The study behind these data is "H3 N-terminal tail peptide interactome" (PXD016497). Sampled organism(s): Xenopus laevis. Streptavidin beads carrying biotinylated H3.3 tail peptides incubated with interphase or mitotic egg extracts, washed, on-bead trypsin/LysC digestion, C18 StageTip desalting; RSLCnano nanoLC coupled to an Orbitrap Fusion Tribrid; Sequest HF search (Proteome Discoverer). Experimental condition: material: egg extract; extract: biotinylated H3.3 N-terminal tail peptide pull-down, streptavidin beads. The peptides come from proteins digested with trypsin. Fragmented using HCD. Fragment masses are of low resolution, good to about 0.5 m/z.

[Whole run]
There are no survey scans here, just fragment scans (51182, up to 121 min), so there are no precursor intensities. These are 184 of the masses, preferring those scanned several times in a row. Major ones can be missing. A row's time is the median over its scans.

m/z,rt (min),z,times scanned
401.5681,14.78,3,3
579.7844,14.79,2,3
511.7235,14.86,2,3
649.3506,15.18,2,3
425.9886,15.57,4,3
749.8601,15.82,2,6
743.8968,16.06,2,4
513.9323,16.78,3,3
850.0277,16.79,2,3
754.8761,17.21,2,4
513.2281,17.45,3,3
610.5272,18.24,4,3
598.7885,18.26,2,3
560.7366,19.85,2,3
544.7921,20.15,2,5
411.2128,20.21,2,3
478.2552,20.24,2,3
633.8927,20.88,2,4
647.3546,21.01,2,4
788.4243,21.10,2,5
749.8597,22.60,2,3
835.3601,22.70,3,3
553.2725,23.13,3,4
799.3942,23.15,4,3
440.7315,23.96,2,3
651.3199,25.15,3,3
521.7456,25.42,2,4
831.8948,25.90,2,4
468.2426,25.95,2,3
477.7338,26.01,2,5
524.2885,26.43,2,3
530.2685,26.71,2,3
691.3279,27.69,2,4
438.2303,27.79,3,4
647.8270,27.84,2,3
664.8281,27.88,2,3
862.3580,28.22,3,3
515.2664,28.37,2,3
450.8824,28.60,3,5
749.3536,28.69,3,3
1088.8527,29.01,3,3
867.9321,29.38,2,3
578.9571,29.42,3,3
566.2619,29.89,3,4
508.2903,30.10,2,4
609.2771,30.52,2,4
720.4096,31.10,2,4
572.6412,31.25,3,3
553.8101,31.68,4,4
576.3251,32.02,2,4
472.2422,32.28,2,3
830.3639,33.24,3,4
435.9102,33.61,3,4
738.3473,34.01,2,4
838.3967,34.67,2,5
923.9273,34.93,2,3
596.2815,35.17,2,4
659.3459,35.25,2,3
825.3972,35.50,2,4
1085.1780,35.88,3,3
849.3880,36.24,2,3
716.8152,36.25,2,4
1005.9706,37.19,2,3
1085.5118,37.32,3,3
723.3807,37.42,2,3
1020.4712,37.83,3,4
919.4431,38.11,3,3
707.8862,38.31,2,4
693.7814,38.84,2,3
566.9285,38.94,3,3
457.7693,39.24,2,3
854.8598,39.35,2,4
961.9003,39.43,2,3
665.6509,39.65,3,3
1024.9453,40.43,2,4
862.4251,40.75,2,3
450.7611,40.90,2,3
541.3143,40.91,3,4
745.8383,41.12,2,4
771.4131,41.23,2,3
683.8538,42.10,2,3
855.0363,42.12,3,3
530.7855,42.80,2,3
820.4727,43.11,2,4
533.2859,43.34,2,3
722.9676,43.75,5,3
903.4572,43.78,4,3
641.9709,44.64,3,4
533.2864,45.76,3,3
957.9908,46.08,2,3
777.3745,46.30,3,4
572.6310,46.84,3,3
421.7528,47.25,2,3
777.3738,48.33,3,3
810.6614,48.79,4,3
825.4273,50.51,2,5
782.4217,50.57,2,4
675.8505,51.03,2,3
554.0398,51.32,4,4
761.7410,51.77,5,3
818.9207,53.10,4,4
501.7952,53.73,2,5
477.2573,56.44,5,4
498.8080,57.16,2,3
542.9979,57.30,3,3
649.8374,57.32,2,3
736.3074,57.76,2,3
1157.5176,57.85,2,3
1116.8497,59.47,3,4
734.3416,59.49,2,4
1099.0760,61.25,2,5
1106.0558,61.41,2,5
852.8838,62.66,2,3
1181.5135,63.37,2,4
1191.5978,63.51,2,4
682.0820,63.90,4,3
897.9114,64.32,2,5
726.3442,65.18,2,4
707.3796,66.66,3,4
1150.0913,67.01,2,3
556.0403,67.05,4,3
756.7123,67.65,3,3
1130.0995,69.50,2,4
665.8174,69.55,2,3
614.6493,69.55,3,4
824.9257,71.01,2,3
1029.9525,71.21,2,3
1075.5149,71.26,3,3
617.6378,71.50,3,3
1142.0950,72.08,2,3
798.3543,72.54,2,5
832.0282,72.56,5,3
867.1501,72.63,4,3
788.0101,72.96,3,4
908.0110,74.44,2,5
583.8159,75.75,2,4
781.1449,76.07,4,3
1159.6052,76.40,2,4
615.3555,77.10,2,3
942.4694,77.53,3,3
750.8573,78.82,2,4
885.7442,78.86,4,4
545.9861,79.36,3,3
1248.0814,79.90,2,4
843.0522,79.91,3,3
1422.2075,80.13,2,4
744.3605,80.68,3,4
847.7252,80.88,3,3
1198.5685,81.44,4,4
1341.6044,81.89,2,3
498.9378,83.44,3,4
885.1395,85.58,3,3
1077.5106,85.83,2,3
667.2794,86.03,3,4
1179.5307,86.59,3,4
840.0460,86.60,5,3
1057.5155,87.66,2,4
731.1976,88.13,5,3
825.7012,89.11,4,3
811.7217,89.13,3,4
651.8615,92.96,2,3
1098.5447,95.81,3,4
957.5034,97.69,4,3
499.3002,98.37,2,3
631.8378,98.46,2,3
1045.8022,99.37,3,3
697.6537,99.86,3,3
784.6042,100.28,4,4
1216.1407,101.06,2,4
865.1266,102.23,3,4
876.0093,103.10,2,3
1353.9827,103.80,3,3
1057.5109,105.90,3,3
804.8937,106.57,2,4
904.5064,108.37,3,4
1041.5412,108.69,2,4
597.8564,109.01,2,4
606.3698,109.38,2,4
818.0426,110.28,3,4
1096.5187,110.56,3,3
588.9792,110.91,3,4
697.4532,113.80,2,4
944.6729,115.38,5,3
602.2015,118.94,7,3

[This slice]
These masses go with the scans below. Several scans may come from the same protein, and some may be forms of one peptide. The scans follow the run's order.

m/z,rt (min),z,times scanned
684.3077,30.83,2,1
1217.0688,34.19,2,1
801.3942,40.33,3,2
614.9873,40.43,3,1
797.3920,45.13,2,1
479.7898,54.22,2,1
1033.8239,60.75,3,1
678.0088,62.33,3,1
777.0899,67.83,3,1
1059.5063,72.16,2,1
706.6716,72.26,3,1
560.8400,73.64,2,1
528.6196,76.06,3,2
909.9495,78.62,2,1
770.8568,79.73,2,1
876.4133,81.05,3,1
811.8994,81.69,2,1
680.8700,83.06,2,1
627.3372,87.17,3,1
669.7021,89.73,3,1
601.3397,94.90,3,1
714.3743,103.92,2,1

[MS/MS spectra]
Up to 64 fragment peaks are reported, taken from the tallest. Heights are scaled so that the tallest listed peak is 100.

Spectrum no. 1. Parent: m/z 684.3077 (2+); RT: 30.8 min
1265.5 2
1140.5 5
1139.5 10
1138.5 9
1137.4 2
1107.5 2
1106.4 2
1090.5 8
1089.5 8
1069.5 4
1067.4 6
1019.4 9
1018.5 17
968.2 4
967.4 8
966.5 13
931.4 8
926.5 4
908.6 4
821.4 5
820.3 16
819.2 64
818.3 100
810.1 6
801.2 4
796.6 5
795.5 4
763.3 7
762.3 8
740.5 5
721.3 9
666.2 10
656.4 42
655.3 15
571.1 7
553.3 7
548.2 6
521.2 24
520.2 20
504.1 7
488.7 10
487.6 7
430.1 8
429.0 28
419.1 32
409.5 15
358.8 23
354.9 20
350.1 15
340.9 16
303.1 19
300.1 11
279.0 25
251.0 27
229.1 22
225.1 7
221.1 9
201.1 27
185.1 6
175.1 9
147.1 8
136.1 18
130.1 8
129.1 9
Peak assignments:
  175.1 y1
  303.1 y2
  721.3 y6
  818.3 y7
  931.4 y8
  1018.5 y9
  1089.5 y10
  279.0 b2
  350.1 b3
  801.2 y7-NH3
  419.1 b4-H2O
  251.0 a2
  136.1 Y immonium
  819.2 y7 M+1
  1019.4 y9 M+1
Peptide call: DYASLPSESDQR
Assignment confidence: 99%

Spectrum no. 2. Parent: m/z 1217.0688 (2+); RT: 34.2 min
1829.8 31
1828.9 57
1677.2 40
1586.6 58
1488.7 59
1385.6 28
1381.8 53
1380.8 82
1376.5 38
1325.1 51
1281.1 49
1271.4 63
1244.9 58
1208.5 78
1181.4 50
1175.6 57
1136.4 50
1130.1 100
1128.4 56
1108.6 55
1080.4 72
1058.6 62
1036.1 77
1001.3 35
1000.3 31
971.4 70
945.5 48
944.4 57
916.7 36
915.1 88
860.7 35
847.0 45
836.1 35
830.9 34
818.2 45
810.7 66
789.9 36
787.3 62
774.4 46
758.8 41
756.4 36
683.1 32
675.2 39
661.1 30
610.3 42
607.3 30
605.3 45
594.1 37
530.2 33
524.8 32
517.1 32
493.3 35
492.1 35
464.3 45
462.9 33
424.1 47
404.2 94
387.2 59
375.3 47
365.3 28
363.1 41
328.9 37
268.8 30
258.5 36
Peak assignments:
  787.3 y6
  1175.6 y10
  1488.7 y13
  1828.9 y16
  915.1 y16²⁺
  1036.1 y18²⁺
  363.1 b3
  492.1 b4
  605.3 b5
  1058.6 b9
  464.3 a4
  1829.8 y16 M+1
Peptide call: YQAEIPDQLAEGESDNRNQQK
Assignment confidence: 90%

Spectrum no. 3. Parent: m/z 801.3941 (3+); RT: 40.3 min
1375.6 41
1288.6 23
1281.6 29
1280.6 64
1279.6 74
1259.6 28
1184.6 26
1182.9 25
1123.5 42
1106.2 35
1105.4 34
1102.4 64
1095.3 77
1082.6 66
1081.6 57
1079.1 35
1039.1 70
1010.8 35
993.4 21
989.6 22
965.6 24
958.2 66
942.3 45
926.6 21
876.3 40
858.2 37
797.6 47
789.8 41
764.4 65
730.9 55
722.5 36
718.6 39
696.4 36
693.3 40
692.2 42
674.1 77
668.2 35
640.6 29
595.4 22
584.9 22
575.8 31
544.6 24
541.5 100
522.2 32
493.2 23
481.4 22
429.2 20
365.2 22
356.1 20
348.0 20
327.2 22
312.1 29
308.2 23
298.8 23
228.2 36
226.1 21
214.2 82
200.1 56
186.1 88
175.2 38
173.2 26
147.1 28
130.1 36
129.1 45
Peak assignments:
  147.1 y1
  722.5 y6
  1081.6 y9
  1182.9 y10
  1279.6 y11
  640.6 y11²⁺
  876.3 y16²⁺
  1095.3 y20²⁺
  214.2 b2
  327.2 b3
  965.6 b9
  1123.5 b11
  129.1 y1-H2O
  186.1 a2
  1280.6 y11 M+1
Peptide call: NVLGHMQQGGTPTPFDRNFGTK
Assignment confidence: 90%

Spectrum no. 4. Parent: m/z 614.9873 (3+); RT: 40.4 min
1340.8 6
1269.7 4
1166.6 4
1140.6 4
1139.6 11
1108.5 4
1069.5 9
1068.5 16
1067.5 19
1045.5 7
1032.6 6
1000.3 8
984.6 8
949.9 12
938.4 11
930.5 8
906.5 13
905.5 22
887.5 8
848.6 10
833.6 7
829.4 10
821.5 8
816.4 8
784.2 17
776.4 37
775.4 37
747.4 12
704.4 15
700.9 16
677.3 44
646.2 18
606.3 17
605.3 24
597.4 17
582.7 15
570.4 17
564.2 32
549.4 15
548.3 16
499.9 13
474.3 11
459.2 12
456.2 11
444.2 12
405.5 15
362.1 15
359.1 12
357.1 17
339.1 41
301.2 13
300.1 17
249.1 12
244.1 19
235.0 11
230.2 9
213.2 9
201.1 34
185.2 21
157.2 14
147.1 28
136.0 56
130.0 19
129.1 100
Peak assignments:
  147.1 y1
  362.1 y3
  564.2 y5
  677.3 y6
  339.1 y6²⁺
  776.4 y7
  905.5 y8
  357.1 y9³⁺
  1139.6 y10
  570.4 y10²⁺
  848.6 y15²⁺
  704.4 b6
  775.4 b7
  938.4 b8
  1067.5 b9
  1166.6 b10
  129.1 y1-H2O
  459.2 y4-H2O
  887.5 y8-H2O
  747.4 a7
  136.0 Y immonium
  906.5 y8 M+1
  1140.6 y10 M+1
Peptide call: FKEVAEAYEVLSDSKK
Assignment confidence: 99%

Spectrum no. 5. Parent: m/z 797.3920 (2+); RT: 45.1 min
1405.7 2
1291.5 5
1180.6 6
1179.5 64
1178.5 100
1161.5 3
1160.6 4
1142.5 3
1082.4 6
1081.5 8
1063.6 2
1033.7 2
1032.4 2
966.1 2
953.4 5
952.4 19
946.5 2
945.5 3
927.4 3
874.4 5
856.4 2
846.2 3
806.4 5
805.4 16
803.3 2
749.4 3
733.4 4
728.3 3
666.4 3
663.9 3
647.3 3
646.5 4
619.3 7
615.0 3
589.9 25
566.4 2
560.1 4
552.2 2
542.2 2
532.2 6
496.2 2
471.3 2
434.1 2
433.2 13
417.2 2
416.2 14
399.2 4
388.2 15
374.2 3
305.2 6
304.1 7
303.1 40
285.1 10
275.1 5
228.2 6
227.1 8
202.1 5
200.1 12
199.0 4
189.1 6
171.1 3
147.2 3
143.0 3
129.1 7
Peak assignments:
  147.2 y1
  305.2 y3
  433.2 y5
  619.3 y7
  805.4 y9
  952.4 y10
  1081.5 y11
  1178.5 y12
  589.9 y12²⁺
  1291.5 y13
  1405.7 y14
  189.1 b2
  303.1 b3
  416.2 b4
  846.2 b8
  129.1 y1-H2O
  1063.6 y11-H2O
  1160.6 y12-H2O
  171.1 b2-H2O
  285.1 b3-H2O
  399.2 b4-NH3
  496.2 b5-NH3
  275.1 a3
  388.2 a4
  417.2 b4 M+1
  434.1 y5 M+1
  806.4 y9 M+1
  953.4 y10 M+1
  1082.4 y11 M+1
  1179.5 y12 M+1
Peptide call: TSNLPEFGESVGAASK
Assignment confidence: 99%

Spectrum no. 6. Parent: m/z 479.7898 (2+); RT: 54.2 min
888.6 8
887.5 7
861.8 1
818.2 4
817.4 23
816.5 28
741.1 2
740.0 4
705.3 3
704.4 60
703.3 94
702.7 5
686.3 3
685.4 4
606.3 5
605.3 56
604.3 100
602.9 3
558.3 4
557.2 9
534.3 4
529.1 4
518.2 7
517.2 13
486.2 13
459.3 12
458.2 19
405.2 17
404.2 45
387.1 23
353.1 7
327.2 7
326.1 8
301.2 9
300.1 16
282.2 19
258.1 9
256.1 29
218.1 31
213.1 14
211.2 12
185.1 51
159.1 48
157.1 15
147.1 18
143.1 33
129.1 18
Peak assignments:
  147.1 y1
  218.1 y2
  404.2 y3
  517.2 y4
  604.3 y5
  703.3 y6
  816.5 y7
  887.5 y8
  143.1 b2
  256.1 b3
  129.1 y1-H2O
  387.1 y3-NH3
  685.4 y6-H2O
  159.1 W immonium
  405.2 y3 M+1
Peptide call: AAIVSLWAK
Assignment confidence: 99%

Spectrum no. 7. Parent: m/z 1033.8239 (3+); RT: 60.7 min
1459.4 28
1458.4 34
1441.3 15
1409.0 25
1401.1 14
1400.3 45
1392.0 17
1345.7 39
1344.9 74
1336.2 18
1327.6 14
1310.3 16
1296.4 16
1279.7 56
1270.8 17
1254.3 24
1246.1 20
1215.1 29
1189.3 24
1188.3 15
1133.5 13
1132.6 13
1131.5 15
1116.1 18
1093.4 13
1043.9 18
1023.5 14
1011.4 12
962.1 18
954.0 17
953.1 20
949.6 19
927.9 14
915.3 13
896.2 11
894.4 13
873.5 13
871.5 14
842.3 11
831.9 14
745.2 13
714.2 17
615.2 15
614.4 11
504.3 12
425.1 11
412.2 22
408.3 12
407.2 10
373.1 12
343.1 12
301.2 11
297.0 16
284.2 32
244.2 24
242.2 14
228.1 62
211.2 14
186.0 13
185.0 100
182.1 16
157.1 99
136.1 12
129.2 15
Peak assignments:
  182.1 y1
  297.0 y2
  425.1 y3
  1023.5 y8
  1296.4 y11
  962.1 y16²⁺
  1043.9 y17²⁺
  1093.4 y18²⁺
  1344.9 y22²⁺
  1409.0 y23²⁺
  1458.4 y24²⁺
  185.0 b2
  284.2 b3
  412.2 b4
  915.3 b8
  407.2 y3-H2O
  953.1 y16-H2O²⁺
  157.1 a2
  136.1 Y immonium
Peptide call: AIVQMENEVYQLKEQSGENKENIQDY
Assignment confidence: 90%

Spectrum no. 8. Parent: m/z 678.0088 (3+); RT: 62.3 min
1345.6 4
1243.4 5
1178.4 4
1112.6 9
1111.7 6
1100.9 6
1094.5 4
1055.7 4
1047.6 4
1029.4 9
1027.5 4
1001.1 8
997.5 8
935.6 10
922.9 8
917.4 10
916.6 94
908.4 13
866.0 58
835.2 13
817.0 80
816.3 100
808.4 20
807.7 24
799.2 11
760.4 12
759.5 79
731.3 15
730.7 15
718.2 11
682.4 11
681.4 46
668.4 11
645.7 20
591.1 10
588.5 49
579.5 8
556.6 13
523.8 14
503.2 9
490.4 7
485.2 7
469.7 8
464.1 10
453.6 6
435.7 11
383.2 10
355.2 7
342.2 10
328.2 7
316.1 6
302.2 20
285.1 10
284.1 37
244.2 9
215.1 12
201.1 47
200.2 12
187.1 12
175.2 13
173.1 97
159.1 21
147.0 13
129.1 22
Peak assignments:
  175.2 y1
  523.8 y9²⁺
  588.5 y10²⁺
  645.7 y11²⁺
  681.4 y12²⁺
  731.3 y13²⁺
  759.5 y14²⁺
  816.3 y15²⁺
  866.0 y16²⁺
  916.6 y17²⁺
  201.1 b2
  302.2 b3
  579.5 y10-H2O²⁺
  284.1 b3-H2O
  383.2 b4-H2O
  173.1 a2
Peptide call: SLTVNGVADEAALVEECRR
Assignment confidence: 99%

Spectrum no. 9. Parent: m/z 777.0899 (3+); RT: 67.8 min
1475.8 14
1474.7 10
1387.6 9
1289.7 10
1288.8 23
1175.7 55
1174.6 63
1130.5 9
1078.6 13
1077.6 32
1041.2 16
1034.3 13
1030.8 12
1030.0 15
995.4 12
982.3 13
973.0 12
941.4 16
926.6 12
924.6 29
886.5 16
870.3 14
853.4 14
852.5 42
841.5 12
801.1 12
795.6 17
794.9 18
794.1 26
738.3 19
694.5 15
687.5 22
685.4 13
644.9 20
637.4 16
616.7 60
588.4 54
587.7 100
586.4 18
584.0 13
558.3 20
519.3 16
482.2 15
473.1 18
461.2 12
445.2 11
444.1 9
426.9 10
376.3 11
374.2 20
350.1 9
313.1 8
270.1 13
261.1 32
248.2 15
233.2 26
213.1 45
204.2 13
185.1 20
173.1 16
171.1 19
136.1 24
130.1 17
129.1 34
Peak assignments:
  248.2 y2
  519.3 y5
  852.5 y8
  426.9 y8²⁺
  1077.6 y10
  1174.6 y11
  587.7 y11²⁺
  1288.8 y12
  644.9 y12²⁺
  694.5 y13²⁺
  1474.7 y14
  924.6 y17²⁺
  616.7 y17³⁺
  982.3 y18²⁺
  687.5 y19³⁺
  171.1 b2
  270.1 b3
  482.2 b5
  129.1 y1-H2O
  685.4 y13-H2O²⁺
  738.3 y14²⁺ or y7-NH3
  136.1 Y immonium
  853.4 y8 M+1
  1078.6 y10 M+1
  1175.7 y11 M+1
  1289.7 y12 M+1
Peptide call: LGVPDPYLSVNPPQPHVSALTK
Assignment confidence: 99%

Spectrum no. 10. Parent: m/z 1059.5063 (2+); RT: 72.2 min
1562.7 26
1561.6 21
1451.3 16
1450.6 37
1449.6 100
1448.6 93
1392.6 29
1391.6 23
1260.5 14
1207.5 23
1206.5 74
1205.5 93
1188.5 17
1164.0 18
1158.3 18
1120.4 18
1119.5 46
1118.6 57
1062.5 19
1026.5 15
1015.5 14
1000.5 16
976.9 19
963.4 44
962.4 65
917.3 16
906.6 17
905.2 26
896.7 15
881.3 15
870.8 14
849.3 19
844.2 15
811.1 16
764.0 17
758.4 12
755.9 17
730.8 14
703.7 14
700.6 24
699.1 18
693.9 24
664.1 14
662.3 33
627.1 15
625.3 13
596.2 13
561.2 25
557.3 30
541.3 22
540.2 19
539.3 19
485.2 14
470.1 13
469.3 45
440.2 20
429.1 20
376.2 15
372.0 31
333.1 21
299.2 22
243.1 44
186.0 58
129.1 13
Peak assignments:
  376.2 y4
  561.2 y6
  662.3 y7
  962.4 y10
  1118.6 y12
  1205.5 y13
  1391.6 y14
  1448.6 y15
  1561.6 y16
  186.0 b2
  299.2 b3
  557.3 b5
  1000.5 b9
  1188.5 y13-NH3
  539.3 b5-H2O
  540.2 b5-NH3
  963.4 y10 M+1
  1119.5 y12 M+1
  1206.5 y13 M+1
  1449.6 y15 M+1
Peptide call: GQIEEIGWSGVGGWTGQGGSR
Assignment confidence: 99%

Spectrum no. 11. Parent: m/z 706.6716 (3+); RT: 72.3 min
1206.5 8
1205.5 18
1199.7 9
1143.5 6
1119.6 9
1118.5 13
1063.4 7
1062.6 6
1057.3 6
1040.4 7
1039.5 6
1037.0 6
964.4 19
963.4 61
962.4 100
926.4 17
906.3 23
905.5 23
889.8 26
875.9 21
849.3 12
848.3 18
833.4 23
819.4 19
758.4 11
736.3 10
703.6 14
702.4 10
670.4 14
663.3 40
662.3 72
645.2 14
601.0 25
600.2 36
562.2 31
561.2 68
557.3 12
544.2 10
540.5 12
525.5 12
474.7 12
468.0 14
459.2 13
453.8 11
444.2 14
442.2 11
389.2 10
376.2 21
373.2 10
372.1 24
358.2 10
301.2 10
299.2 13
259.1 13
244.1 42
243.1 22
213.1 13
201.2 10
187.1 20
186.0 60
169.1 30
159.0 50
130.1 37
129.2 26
The same neutral mass as scan 10, in a different charge state and at about the same time. The peaks in common include that scan's b3, b5, y4, y6, y7, y10, y12 and y13.
Peak assignments:
  376.2 y4
  561.2 y6
  662.3 y7
  848.3 y8
  905.5 y9
  962.4 y10
  1118.5 y12
  1205.5 y13
  186.0 b2
  299.2 b3
  557.3 b5
  670.4 b6
  1057.3 b10
  244.1 y2-H2O
  301.2 y3-H2O
  358.2 y4-H2O
  544.2 y6-NH3
  645.2 y7-NH3
  169.1 b2-NH3
  1039.5 b10-H2O
  1040.4 b10-NH3
  159.0 W immonium
  562.2 y6 M+1
  663.3 y7 M+1
  849.3 y8 M+1
  963.4 y10 M+1
  1119.6 y12 M+1
  1206.5 y13 M+1
Peptide call: GQIEEIGWSGVGGWTGQGGSR
Assignment confidence: 99%

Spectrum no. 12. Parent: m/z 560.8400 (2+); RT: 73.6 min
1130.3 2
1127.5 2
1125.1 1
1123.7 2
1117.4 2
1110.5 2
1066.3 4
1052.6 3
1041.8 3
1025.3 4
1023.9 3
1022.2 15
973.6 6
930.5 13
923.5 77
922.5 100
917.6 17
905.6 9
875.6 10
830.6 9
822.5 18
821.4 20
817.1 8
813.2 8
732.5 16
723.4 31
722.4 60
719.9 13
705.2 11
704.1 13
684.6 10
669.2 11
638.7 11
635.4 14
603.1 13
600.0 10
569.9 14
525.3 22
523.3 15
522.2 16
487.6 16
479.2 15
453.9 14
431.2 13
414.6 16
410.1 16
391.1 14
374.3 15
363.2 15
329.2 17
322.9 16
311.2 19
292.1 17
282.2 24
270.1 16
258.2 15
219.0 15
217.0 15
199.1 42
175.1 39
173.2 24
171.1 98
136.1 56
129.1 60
Peak assignments:
  175.1 y1
  522.2 y4
  635.4 y5
  722.4 y6
  821.4 y7
  922.5 y8
  199.1 b2
  270.1 y2-H2O
  282.2 b3-H2O
  171.1 a2
  723.4 y6 M+1
Peptide call: VVTVSLFSLR
Assignment confidence: 99%

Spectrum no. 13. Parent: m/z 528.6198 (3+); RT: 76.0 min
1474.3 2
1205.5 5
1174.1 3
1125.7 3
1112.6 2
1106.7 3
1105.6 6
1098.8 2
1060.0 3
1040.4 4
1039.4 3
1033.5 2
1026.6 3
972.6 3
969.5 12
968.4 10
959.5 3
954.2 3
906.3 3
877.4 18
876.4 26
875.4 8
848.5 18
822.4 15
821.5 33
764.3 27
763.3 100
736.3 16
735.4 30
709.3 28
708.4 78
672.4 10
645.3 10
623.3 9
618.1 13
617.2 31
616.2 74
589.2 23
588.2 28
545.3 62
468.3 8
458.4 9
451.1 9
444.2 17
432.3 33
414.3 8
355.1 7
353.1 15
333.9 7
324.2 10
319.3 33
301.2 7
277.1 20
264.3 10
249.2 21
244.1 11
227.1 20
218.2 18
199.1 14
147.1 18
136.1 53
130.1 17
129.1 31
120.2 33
Peak assignments:
  147.1 y1
  218.2 y2
  319.3 y3
  432.3 y4
  708.4 y6
  821.5 y7
  444.2 b4
  616.2 b6
  763.3 b7
  876.4 b8
  1039.4 b9
  414.3 y4-H2O
  244.1 a2
  588.2 a6
  129.1 a1 or y1-H2O
  264.3 b5-H2O²⁺ or y5-H2O²⁺
  545.3 y5 or b5
  120.2 F immonium
  136.1 Y immonium
  617.2 b6 M+1
  709.3 y6 M+1
  764.3 b7 M+1
  822.4 y7 M+1
  877.4 b8 M+1
Peptide call: RDGDTAFLYLLTAK
Assignment confidence: 99%

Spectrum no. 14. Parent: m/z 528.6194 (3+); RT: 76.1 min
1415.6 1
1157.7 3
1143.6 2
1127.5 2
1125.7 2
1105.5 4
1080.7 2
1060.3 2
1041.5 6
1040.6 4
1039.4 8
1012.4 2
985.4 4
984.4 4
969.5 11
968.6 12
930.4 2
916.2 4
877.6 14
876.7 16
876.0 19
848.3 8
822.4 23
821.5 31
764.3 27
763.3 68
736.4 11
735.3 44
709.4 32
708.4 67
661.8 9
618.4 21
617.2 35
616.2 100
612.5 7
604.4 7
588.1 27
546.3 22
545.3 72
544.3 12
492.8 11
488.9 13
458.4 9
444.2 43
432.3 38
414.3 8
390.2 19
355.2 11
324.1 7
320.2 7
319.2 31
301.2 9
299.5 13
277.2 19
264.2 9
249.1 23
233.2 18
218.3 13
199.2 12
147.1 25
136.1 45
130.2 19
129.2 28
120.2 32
Same precursor as scan 13 and at about the same time. The peaks in common include scan 13's b7, b9, y1, y2, y3, y4, y6 and y7.
Peak assignments:
  147.1 y1
  218.3 y2
  319.2 y3
  432.3 y4
  708.4 y6
  821.5 y7
  968.6 y8
  444.2 b4
  616.2 b6
  763.3 b7
  1039.4 b9
  414.3 y4-H2O
  129.2 a1
  301.2 a3 or y3-H2O
  545.3 b5 or y5
  120.2 F immonium
  136.1 Y immonium
  617.2 b6 M+1
  709.4 y6 M+1
  764.3 b7 M+1
  1040.6 b9 M+1
Peptide call: RDGDTAFLYLLTAK
Assignment confidence: 99%

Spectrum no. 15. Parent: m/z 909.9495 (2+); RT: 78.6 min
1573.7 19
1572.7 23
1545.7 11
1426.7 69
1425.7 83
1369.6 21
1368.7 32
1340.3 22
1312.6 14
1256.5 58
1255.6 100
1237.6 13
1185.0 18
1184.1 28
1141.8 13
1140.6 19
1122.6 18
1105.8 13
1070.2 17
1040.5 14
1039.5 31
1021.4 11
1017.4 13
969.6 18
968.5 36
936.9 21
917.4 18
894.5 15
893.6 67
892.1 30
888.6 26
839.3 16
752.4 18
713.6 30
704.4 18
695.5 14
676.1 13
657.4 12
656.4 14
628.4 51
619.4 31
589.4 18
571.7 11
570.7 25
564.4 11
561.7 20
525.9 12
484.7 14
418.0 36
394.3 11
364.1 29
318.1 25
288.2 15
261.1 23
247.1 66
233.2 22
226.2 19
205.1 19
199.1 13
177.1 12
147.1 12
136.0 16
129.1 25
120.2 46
Peak assignments:
  247.1 y2
  394.3 y3
  564.4 y5
  364.1 b3
  589.4 b5
  752.4 b6
  839.3 b7
  968.5 b8
  484.7 b8²⁺
  1039.5 b9
  1140.6 b10
  570.7 b10²⁺
  1255.6 b11
  628.4 b11²⁺
  1368.7 b12
  1425.7 b13
  713.6 b13²⁺
  1572.7 b14
  1021.4 b9-H2O
  1122.6 b10-H2O
  1237.6 b11-H2O
  199.1 a2
  120.2 F immonium
  136.0 Y immonium
  969.6 b8 M+1
  1040.5 b9 M+1
  1256.5 b11 M+1
  1369.6 b12 M+1
  1426.7 b13 M+1
  1573.7 b14 M+1
Peptide call: ILHPQYSEATDLGFLD
Assignment confidence: 99%

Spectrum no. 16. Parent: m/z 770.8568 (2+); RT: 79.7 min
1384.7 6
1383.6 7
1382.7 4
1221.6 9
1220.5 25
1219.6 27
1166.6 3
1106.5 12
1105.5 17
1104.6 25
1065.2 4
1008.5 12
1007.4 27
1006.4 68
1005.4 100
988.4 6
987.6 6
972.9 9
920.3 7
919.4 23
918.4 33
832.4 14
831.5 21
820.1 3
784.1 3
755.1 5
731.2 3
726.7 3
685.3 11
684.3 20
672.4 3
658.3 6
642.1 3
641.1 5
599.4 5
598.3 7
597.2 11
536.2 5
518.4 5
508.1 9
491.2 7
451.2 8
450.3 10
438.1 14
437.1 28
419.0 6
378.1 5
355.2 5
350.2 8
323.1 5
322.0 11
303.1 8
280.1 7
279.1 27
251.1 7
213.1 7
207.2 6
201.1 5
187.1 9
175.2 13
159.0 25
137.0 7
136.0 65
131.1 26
Peak assignments:
  175.2 y1
  303.1 y2
  450.3 y3
  597.2 y4
  684.3 y5
  831.5 y6
  918.4 y7
  1005.4 y8
  1104.6 y9
  1219.6 y10
  1382.7 y11
  159.0 b2
  322.0 b3
  437.1 b4
  536.2 b5
  987.6 y8-H2O
  419.0 b4-H2O
  131.1 a2
  508.1 a5
  136.0 Y immonium
  685.3 y5 M+1
  832.4 y6 M+1
  919.4 y7 M+1
  1006.4 y8 M+1
  1105.5 y9 M+1
Peptide call: SAYDVSSFSFFQR
Assignment confidence: 99%

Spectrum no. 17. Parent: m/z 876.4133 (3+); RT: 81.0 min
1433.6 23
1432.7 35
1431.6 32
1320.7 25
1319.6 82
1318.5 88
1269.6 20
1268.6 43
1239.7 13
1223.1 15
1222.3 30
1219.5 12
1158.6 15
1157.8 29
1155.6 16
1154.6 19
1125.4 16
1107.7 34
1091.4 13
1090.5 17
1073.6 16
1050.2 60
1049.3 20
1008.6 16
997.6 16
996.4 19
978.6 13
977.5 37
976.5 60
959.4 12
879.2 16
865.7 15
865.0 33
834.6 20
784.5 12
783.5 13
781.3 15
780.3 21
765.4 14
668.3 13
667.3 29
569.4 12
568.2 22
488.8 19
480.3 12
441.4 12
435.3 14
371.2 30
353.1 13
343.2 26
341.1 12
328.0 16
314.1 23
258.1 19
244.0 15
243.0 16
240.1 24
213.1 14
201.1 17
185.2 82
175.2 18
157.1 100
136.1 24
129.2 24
Peak assignments:
  175.2 y1
  435.3 y3
  765.4 y6
  976.5 y8
  488.8 y8²⁺
  1090.5 y9
  1318.5 y11
  1431.6 y12
  834.6 y14²⁺
  1049.3 y18²⁺
  1157.8 y20²⁺
  1222.3 y21²⁺
  185.2 b2
  314.1 b3
  959.4 y8-NH3
  157.1 a2 or y1-H2O
  977.5 y8 M+1
  1091.4 y9 M+1
  1319.6 y11 M+1
  1432.7 y12 M+1
Peptide call: ALETDPDSMHVLPMNPNTNDLFR
Assignment confidence: 99%

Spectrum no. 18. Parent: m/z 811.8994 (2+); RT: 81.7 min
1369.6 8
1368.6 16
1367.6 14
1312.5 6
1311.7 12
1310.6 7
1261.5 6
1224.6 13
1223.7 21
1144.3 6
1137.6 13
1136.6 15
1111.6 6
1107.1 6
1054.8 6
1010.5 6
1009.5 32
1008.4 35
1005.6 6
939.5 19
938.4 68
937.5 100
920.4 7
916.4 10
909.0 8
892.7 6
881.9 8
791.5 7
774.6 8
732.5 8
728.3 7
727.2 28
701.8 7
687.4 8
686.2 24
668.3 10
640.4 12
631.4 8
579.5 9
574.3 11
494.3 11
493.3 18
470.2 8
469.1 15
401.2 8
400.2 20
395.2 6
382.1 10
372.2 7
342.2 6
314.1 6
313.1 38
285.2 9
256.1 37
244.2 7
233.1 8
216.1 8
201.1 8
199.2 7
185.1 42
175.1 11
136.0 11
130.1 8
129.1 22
Peak assignments:
  175.1 y1
  493.3 y4
  640.4 y5
  727.2 y6
  937.5 y8
  1008.4 y9
  1136.6 y10
  1223.7 y11
  1310.6 y12
  1367.6 y13
  185.1 b2
  256.1 b3
  313.1 b4
  400.2 b5
  686.2 b8
  920.4 y8-NH3
  382.1 b5-H2O
  668.3 b8-H2O
  285.2 a4
  372.2 a5
  469.1 b6-H2O or y8²⁺
  401.2 b5 M+1
  687.4 b8 M+1
  728.3 y6 M+1
  938.4 y8 M+1
  1137.6 y10 M+1
  1224.6 y11 M+1
Peptide call: (+42.01)-AAAGSSQAPISFGFNR
Assignment confidence: 99%

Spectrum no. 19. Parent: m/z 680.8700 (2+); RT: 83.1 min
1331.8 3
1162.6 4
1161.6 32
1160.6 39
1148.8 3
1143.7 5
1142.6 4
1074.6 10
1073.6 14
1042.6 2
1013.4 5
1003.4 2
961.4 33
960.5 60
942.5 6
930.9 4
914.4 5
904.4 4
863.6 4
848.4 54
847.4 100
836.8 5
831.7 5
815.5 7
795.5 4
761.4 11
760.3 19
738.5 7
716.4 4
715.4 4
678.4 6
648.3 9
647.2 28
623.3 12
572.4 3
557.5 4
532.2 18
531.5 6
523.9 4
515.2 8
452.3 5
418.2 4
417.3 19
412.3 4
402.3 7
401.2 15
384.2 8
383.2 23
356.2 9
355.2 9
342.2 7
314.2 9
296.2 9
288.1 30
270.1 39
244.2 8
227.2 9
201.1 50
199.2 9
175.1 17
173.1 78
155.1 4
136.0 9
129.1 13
Peak assignments:
  175.1 y1
  417.3 y3
  532.2 y4
  647.2 y5
  760.3 y6
  847.4 y7
  960.5 y8
  1073.6 y9
  1160.6 y10
  201.1 b2
  288.1 b3
  401.2 b4
  515.2 y4-NH3
  942.5 y8-H2O
  1142.6 y10-H2O
  270.1 b3-H2O
  383.2 b4-H2O
  173.1 a2
  384.2 b4-H2O M+1
  418.2 y3 M+1
  648.3 y5 M+1
  761.4 y6 M+1
  848.4 y7 M+1
  961.4 y8 M+1
  1074.6 y9 M+1
  1161.6 y10 M+1
Peptide call: SLSLLSLDDIER
Assignment confidence: 99%

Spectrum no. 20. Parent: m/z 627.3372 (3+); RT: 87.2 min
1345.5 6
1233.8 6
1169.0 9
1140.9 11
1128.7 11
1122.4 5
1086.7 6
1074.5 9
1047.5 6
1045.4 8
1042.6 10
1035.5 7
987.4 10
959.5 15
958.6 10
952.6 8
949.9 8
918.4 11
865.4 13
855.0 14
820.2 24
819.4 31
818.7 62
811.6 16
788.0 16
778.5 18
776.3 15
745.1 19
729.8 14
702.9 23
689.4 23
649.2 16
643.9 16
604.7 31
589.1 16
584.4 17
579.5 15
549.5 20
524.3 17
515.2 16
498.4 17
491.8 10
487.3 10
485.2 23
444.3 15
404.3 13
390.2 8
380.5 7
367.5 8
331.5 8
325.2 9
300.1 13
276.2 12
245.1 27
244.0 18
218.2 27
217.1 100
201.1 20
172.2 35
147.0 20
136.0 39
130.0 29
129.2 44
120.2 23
Against scan 6, the neutral mass is about 921.42 Da heavier. The peaks in common include that scan's y1, y3 and y5.
Peak assignments:
  147.0 y1
  404.3 y3
  604.7 y5
  444.3 y8²⁺
  958.6 y9
  1086.7 y10
  643.9 y12²⁺
  745.1 y14²⁺
  818.7 y15²⁺
  245.1 b2
  129.2 y1-H2O
  201.1 y2-NH3
  776.3 b7-H2O
  1047.5 b10-NH3
  1345.5 b13-H2O
  217.1 a2
  120.2 F immonium
Peptide call: MIFSDAEKAAIVSLWAK
Assignment confidence: 99%

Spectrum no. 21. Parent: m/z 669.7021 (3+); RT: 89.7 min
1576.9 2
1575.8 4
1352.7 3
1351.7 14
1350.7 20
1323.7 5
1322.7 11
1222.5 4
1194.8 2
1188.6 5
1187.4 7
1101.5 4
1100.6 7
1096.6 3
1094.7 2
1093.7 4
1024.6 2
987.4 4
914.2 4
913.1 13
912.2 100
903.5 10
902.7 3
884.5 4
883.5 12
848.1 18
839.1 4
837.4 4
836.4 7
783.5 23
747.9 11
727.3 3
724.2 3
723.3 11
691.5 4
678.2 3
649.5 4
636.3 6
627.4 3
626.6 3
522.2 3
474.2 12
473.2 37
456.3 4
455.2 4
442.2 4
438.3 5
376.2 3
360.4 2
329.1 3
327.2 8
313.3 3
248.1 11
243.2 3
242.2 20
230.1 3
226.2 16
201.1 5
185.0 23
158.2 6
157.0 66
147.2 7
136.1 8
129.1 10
Peak assignments:
  147.2 y1
  248.1 y2
  376.2 y3
  473.2 y4
  636.3 y5
  723.3 y6
  836.4 y7
  1096.6 y9
  691.5 y11²⁺
  747.9 y12²⁺
  783.5 y13²⁺
  848.1 y14²⁺
  883.5 y15²⁺
  912.2 y16²⁺
  185.0 b2
  242.2 b3
  313.3 b4
  442.2 b5
  1024.6 b10
  129.1 y1-H2O
  230.1 y2-H2O
  455.2 y4-H2O
  839.1 y14-H2O²⁺
  157.0 a2
  136.1 Y immonium
  474.2 y4 M+1
  724.2 y6 M+1
  837.4 y7 M+1
Peptide call: ALGAEALERLFLSYPQTK
Assignment confidence: 85%
Lower-ranked matches: AIGAEALERLFLSYPQTK 15%

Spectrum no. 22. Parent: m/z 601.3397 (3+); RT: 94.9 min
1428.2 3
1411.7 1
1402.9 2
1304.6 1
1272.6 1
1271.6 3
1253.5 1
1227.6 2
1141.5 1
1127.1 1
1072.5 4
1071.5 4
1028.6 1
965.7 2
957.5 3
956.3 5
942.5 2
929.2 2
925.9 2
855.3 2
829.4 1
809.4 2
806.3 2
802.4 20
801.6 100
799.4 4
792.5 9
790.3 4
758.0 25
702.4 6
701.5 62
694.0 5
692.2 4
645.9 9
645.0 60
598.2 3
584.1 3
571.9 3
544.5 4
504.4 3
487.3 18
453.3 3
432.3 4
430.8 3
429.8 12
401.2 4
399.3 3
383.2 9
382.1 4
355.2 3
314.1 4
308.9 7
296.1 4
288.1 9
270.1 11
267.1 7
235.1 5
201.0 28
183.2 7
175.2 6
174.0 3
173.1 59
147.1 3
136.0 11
Relative to scan 19, the neutral mass is about 441.27 Da heavier. Recurring here: that scan's b2, b3, b4 and y1.
Peak assignments:
  175.2 y1
  308.9 y5²⁺
  429.8 y7²⁺
  487.3 y8²⁺
  645.0 y11²⁺
  701.5 y12²⁺
  758.0 y13²⁺
  801.6 y14²⁺
  201.0 b2
  288.1 b3
  401.2 b4
  792.5 y14-H2O²⁺
  183.2 b2-H2O
  270.1 b3-H2O
  383.2 b4-H2O
  173.1 a2
Peptide call: SLSLLSLDDIERLATR
Assignment confidence: 99%

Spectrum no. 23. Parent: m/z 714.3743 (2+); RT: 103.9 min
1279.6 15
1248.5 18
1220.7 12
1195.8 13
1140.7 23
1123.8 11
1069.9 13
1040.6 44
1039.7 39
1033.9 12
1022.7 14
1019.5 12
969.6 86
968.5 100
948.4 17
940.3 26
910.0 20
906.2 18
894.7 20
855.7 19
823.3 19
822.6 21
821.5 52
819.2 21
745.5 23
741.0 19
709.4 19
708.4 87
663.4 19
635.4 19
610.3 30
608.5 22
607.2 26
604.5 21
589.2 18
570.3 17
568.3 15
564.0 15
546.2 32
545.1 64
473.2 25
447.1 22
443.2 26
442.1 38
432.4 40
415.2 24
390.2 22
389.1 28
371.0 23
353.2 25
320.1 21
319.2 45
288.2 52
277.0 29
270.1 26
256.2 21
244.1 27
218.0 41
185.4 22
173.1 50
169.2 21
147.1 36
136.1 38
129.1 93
Relative to scan 14, the neutral mass is about 156.10 Da lighter. The peaks in common include scan 14's y1, y2, y3, y4, y6, y7 and y8. Shifted by that mass: that scan's b4 to 288.2 (b3 here), b7 to 607.2 (b6 here).
Peak assignments:
  147.1 y1
  218.0 y2
  319.2 y3
  432.4 y4
  708.4 y6
  821.5 y7
  968.5 y8
  1039.7 y9
  1140.7 y10
  173.1 b2
  288.2 b3
  389.1 b4
  607.2 b6
  129.1 y1-H2O
  415.2 y4-NH3
  270.1 b3-H2O
  371.0 b4-H2O
  442.1 b5-H2O
  589.2 b6-H2O
  136.1 Y immonium
  709.4 y6 M+1
  822.6 y7 M+1
Peptide call: DGDTAFLYLLTAK
Assignment confidence: 99%

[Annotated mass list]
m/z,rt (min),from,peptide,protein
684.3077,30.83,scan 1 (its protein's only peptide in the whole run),DYASLPSESDQR,stx7.L (rests on one peptide)
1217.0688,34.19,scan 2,YQAEIPDQLAEGESDNRNQQK,Metastasis-associated protein MTA2 (A0A974D313)
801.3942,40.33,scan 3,NVLGHMQQGGTPTPFDRNFGTK,pfkm.S
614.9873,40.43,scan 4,FKEVAEAYEVLSDSKK,dnajb6.L (or a close relative)
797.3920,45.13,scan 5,TSNLPEFGESVGAASK,Talin-1 isoform X1 (A0A8J1LD42)
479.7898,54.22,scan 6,AAIVSLWAK,Globin domain-containing protein (A0A974BZX8)
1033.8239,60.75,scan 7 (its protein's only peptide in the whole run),AIVQMENEVYQLKEQSGENKENIQDY,bcas2.L (rests on one peptide)
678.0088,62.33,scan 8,SLTVNGVADEAALVEECRR,dnajb6.L
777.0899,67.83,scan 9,LGVPDPYLSVNPPQPHVSALTK,RanBP-type and C3HC4-type zinc finger-containing protein 1 (A0A8J1L4Y5)
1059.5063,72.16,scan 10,GQIEEIGWSGVGGWTGQGGSR,pfkm.S
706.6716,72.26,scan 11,GQIEEIGWSGVGGWTGQGGSR,pfkm.S
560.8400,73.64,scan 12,VVTVSLFSLR,gpkow
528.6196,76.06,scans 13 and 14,RDGDTAFLYLLTAK,RanBP-type and C3HC4-type zinc finger-containing protein 1 (A0A8J1L4Y5)
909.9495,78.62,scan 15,ILHPQYSEATDLGFLD,a variant or close relative of ubl4a
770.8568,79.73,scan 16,SAYDVSSFSFFQR,ykt6-b (or a close relative)
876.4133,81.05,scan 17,ALETDPDSMHVLPMNPNTNDLFR,pls3.S
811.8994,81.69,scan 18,(+42.01)-AAAGSSQAPISFGFNR,gpkow
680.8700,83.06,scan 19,SLSLLSLDDIER,ubl4a
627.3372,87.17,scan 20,MIFSDAEKAAIVSLWAK,Globin domain-containing protein (A0A974BZX8)
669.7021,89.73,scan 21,ALGAEALERLFLSYPQTK,Globin domain-containing protein (A0A974BZX8) (or a close relative)
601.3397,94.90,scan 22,SLSLLSLDDIERLATR,ubl4a
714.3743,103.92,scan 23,DGDTAFLYLLTAK,RanBP-type and C3HC4-type zinc finger-containing protein 1 (A0A8J1L4Y5)

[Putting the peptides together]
- Scans 3, 10 and 11: 2 peptides of ATP-dependent 6-phosphofructokinase (pfkm.S, Q6DD69). These scans cover residues 474-494 and 685-706 of its 808 residues.
- Scans 4 and 8: 2 peptides of DnaJ homolog subfamily B member 6-A isoform X1 (dnajb6.L, A0A8J1KYC6). These scans cover residues 46-61 and 235-253 of its 347 residues. 1 of the peptides could also come from a close relative.
- Scans 6, 20 and 21: 3 peptides of Globin domain-containing protein (XELAEV_18045095mg, A0A974BZX8). These scans cover residues 1-17 and 24-41 of its 139 residues. 1 of the peptides could also come from a close relative.
- Scans 9, 13, 14 and 23: 3 peptides of RanBP-type and C3HC4-type zinc finger-containing protein 1 (LOC108695474, A0A8J1L4Y5). These scans cover residues 266-279 and 283-304 of its 711 residues.
- Scans 12 and 18: 2 peptides of G-patch domain and KOW motifs-containing protein (gpkow, Q6NU07). These scans cover residues 2-17 and 267-276 of its 487 residues.
- Scans 15, 19 and 22: 3 peptides of Ubiquitin-like protein 4A (ubl4a, Q0D261) or of its close relatives.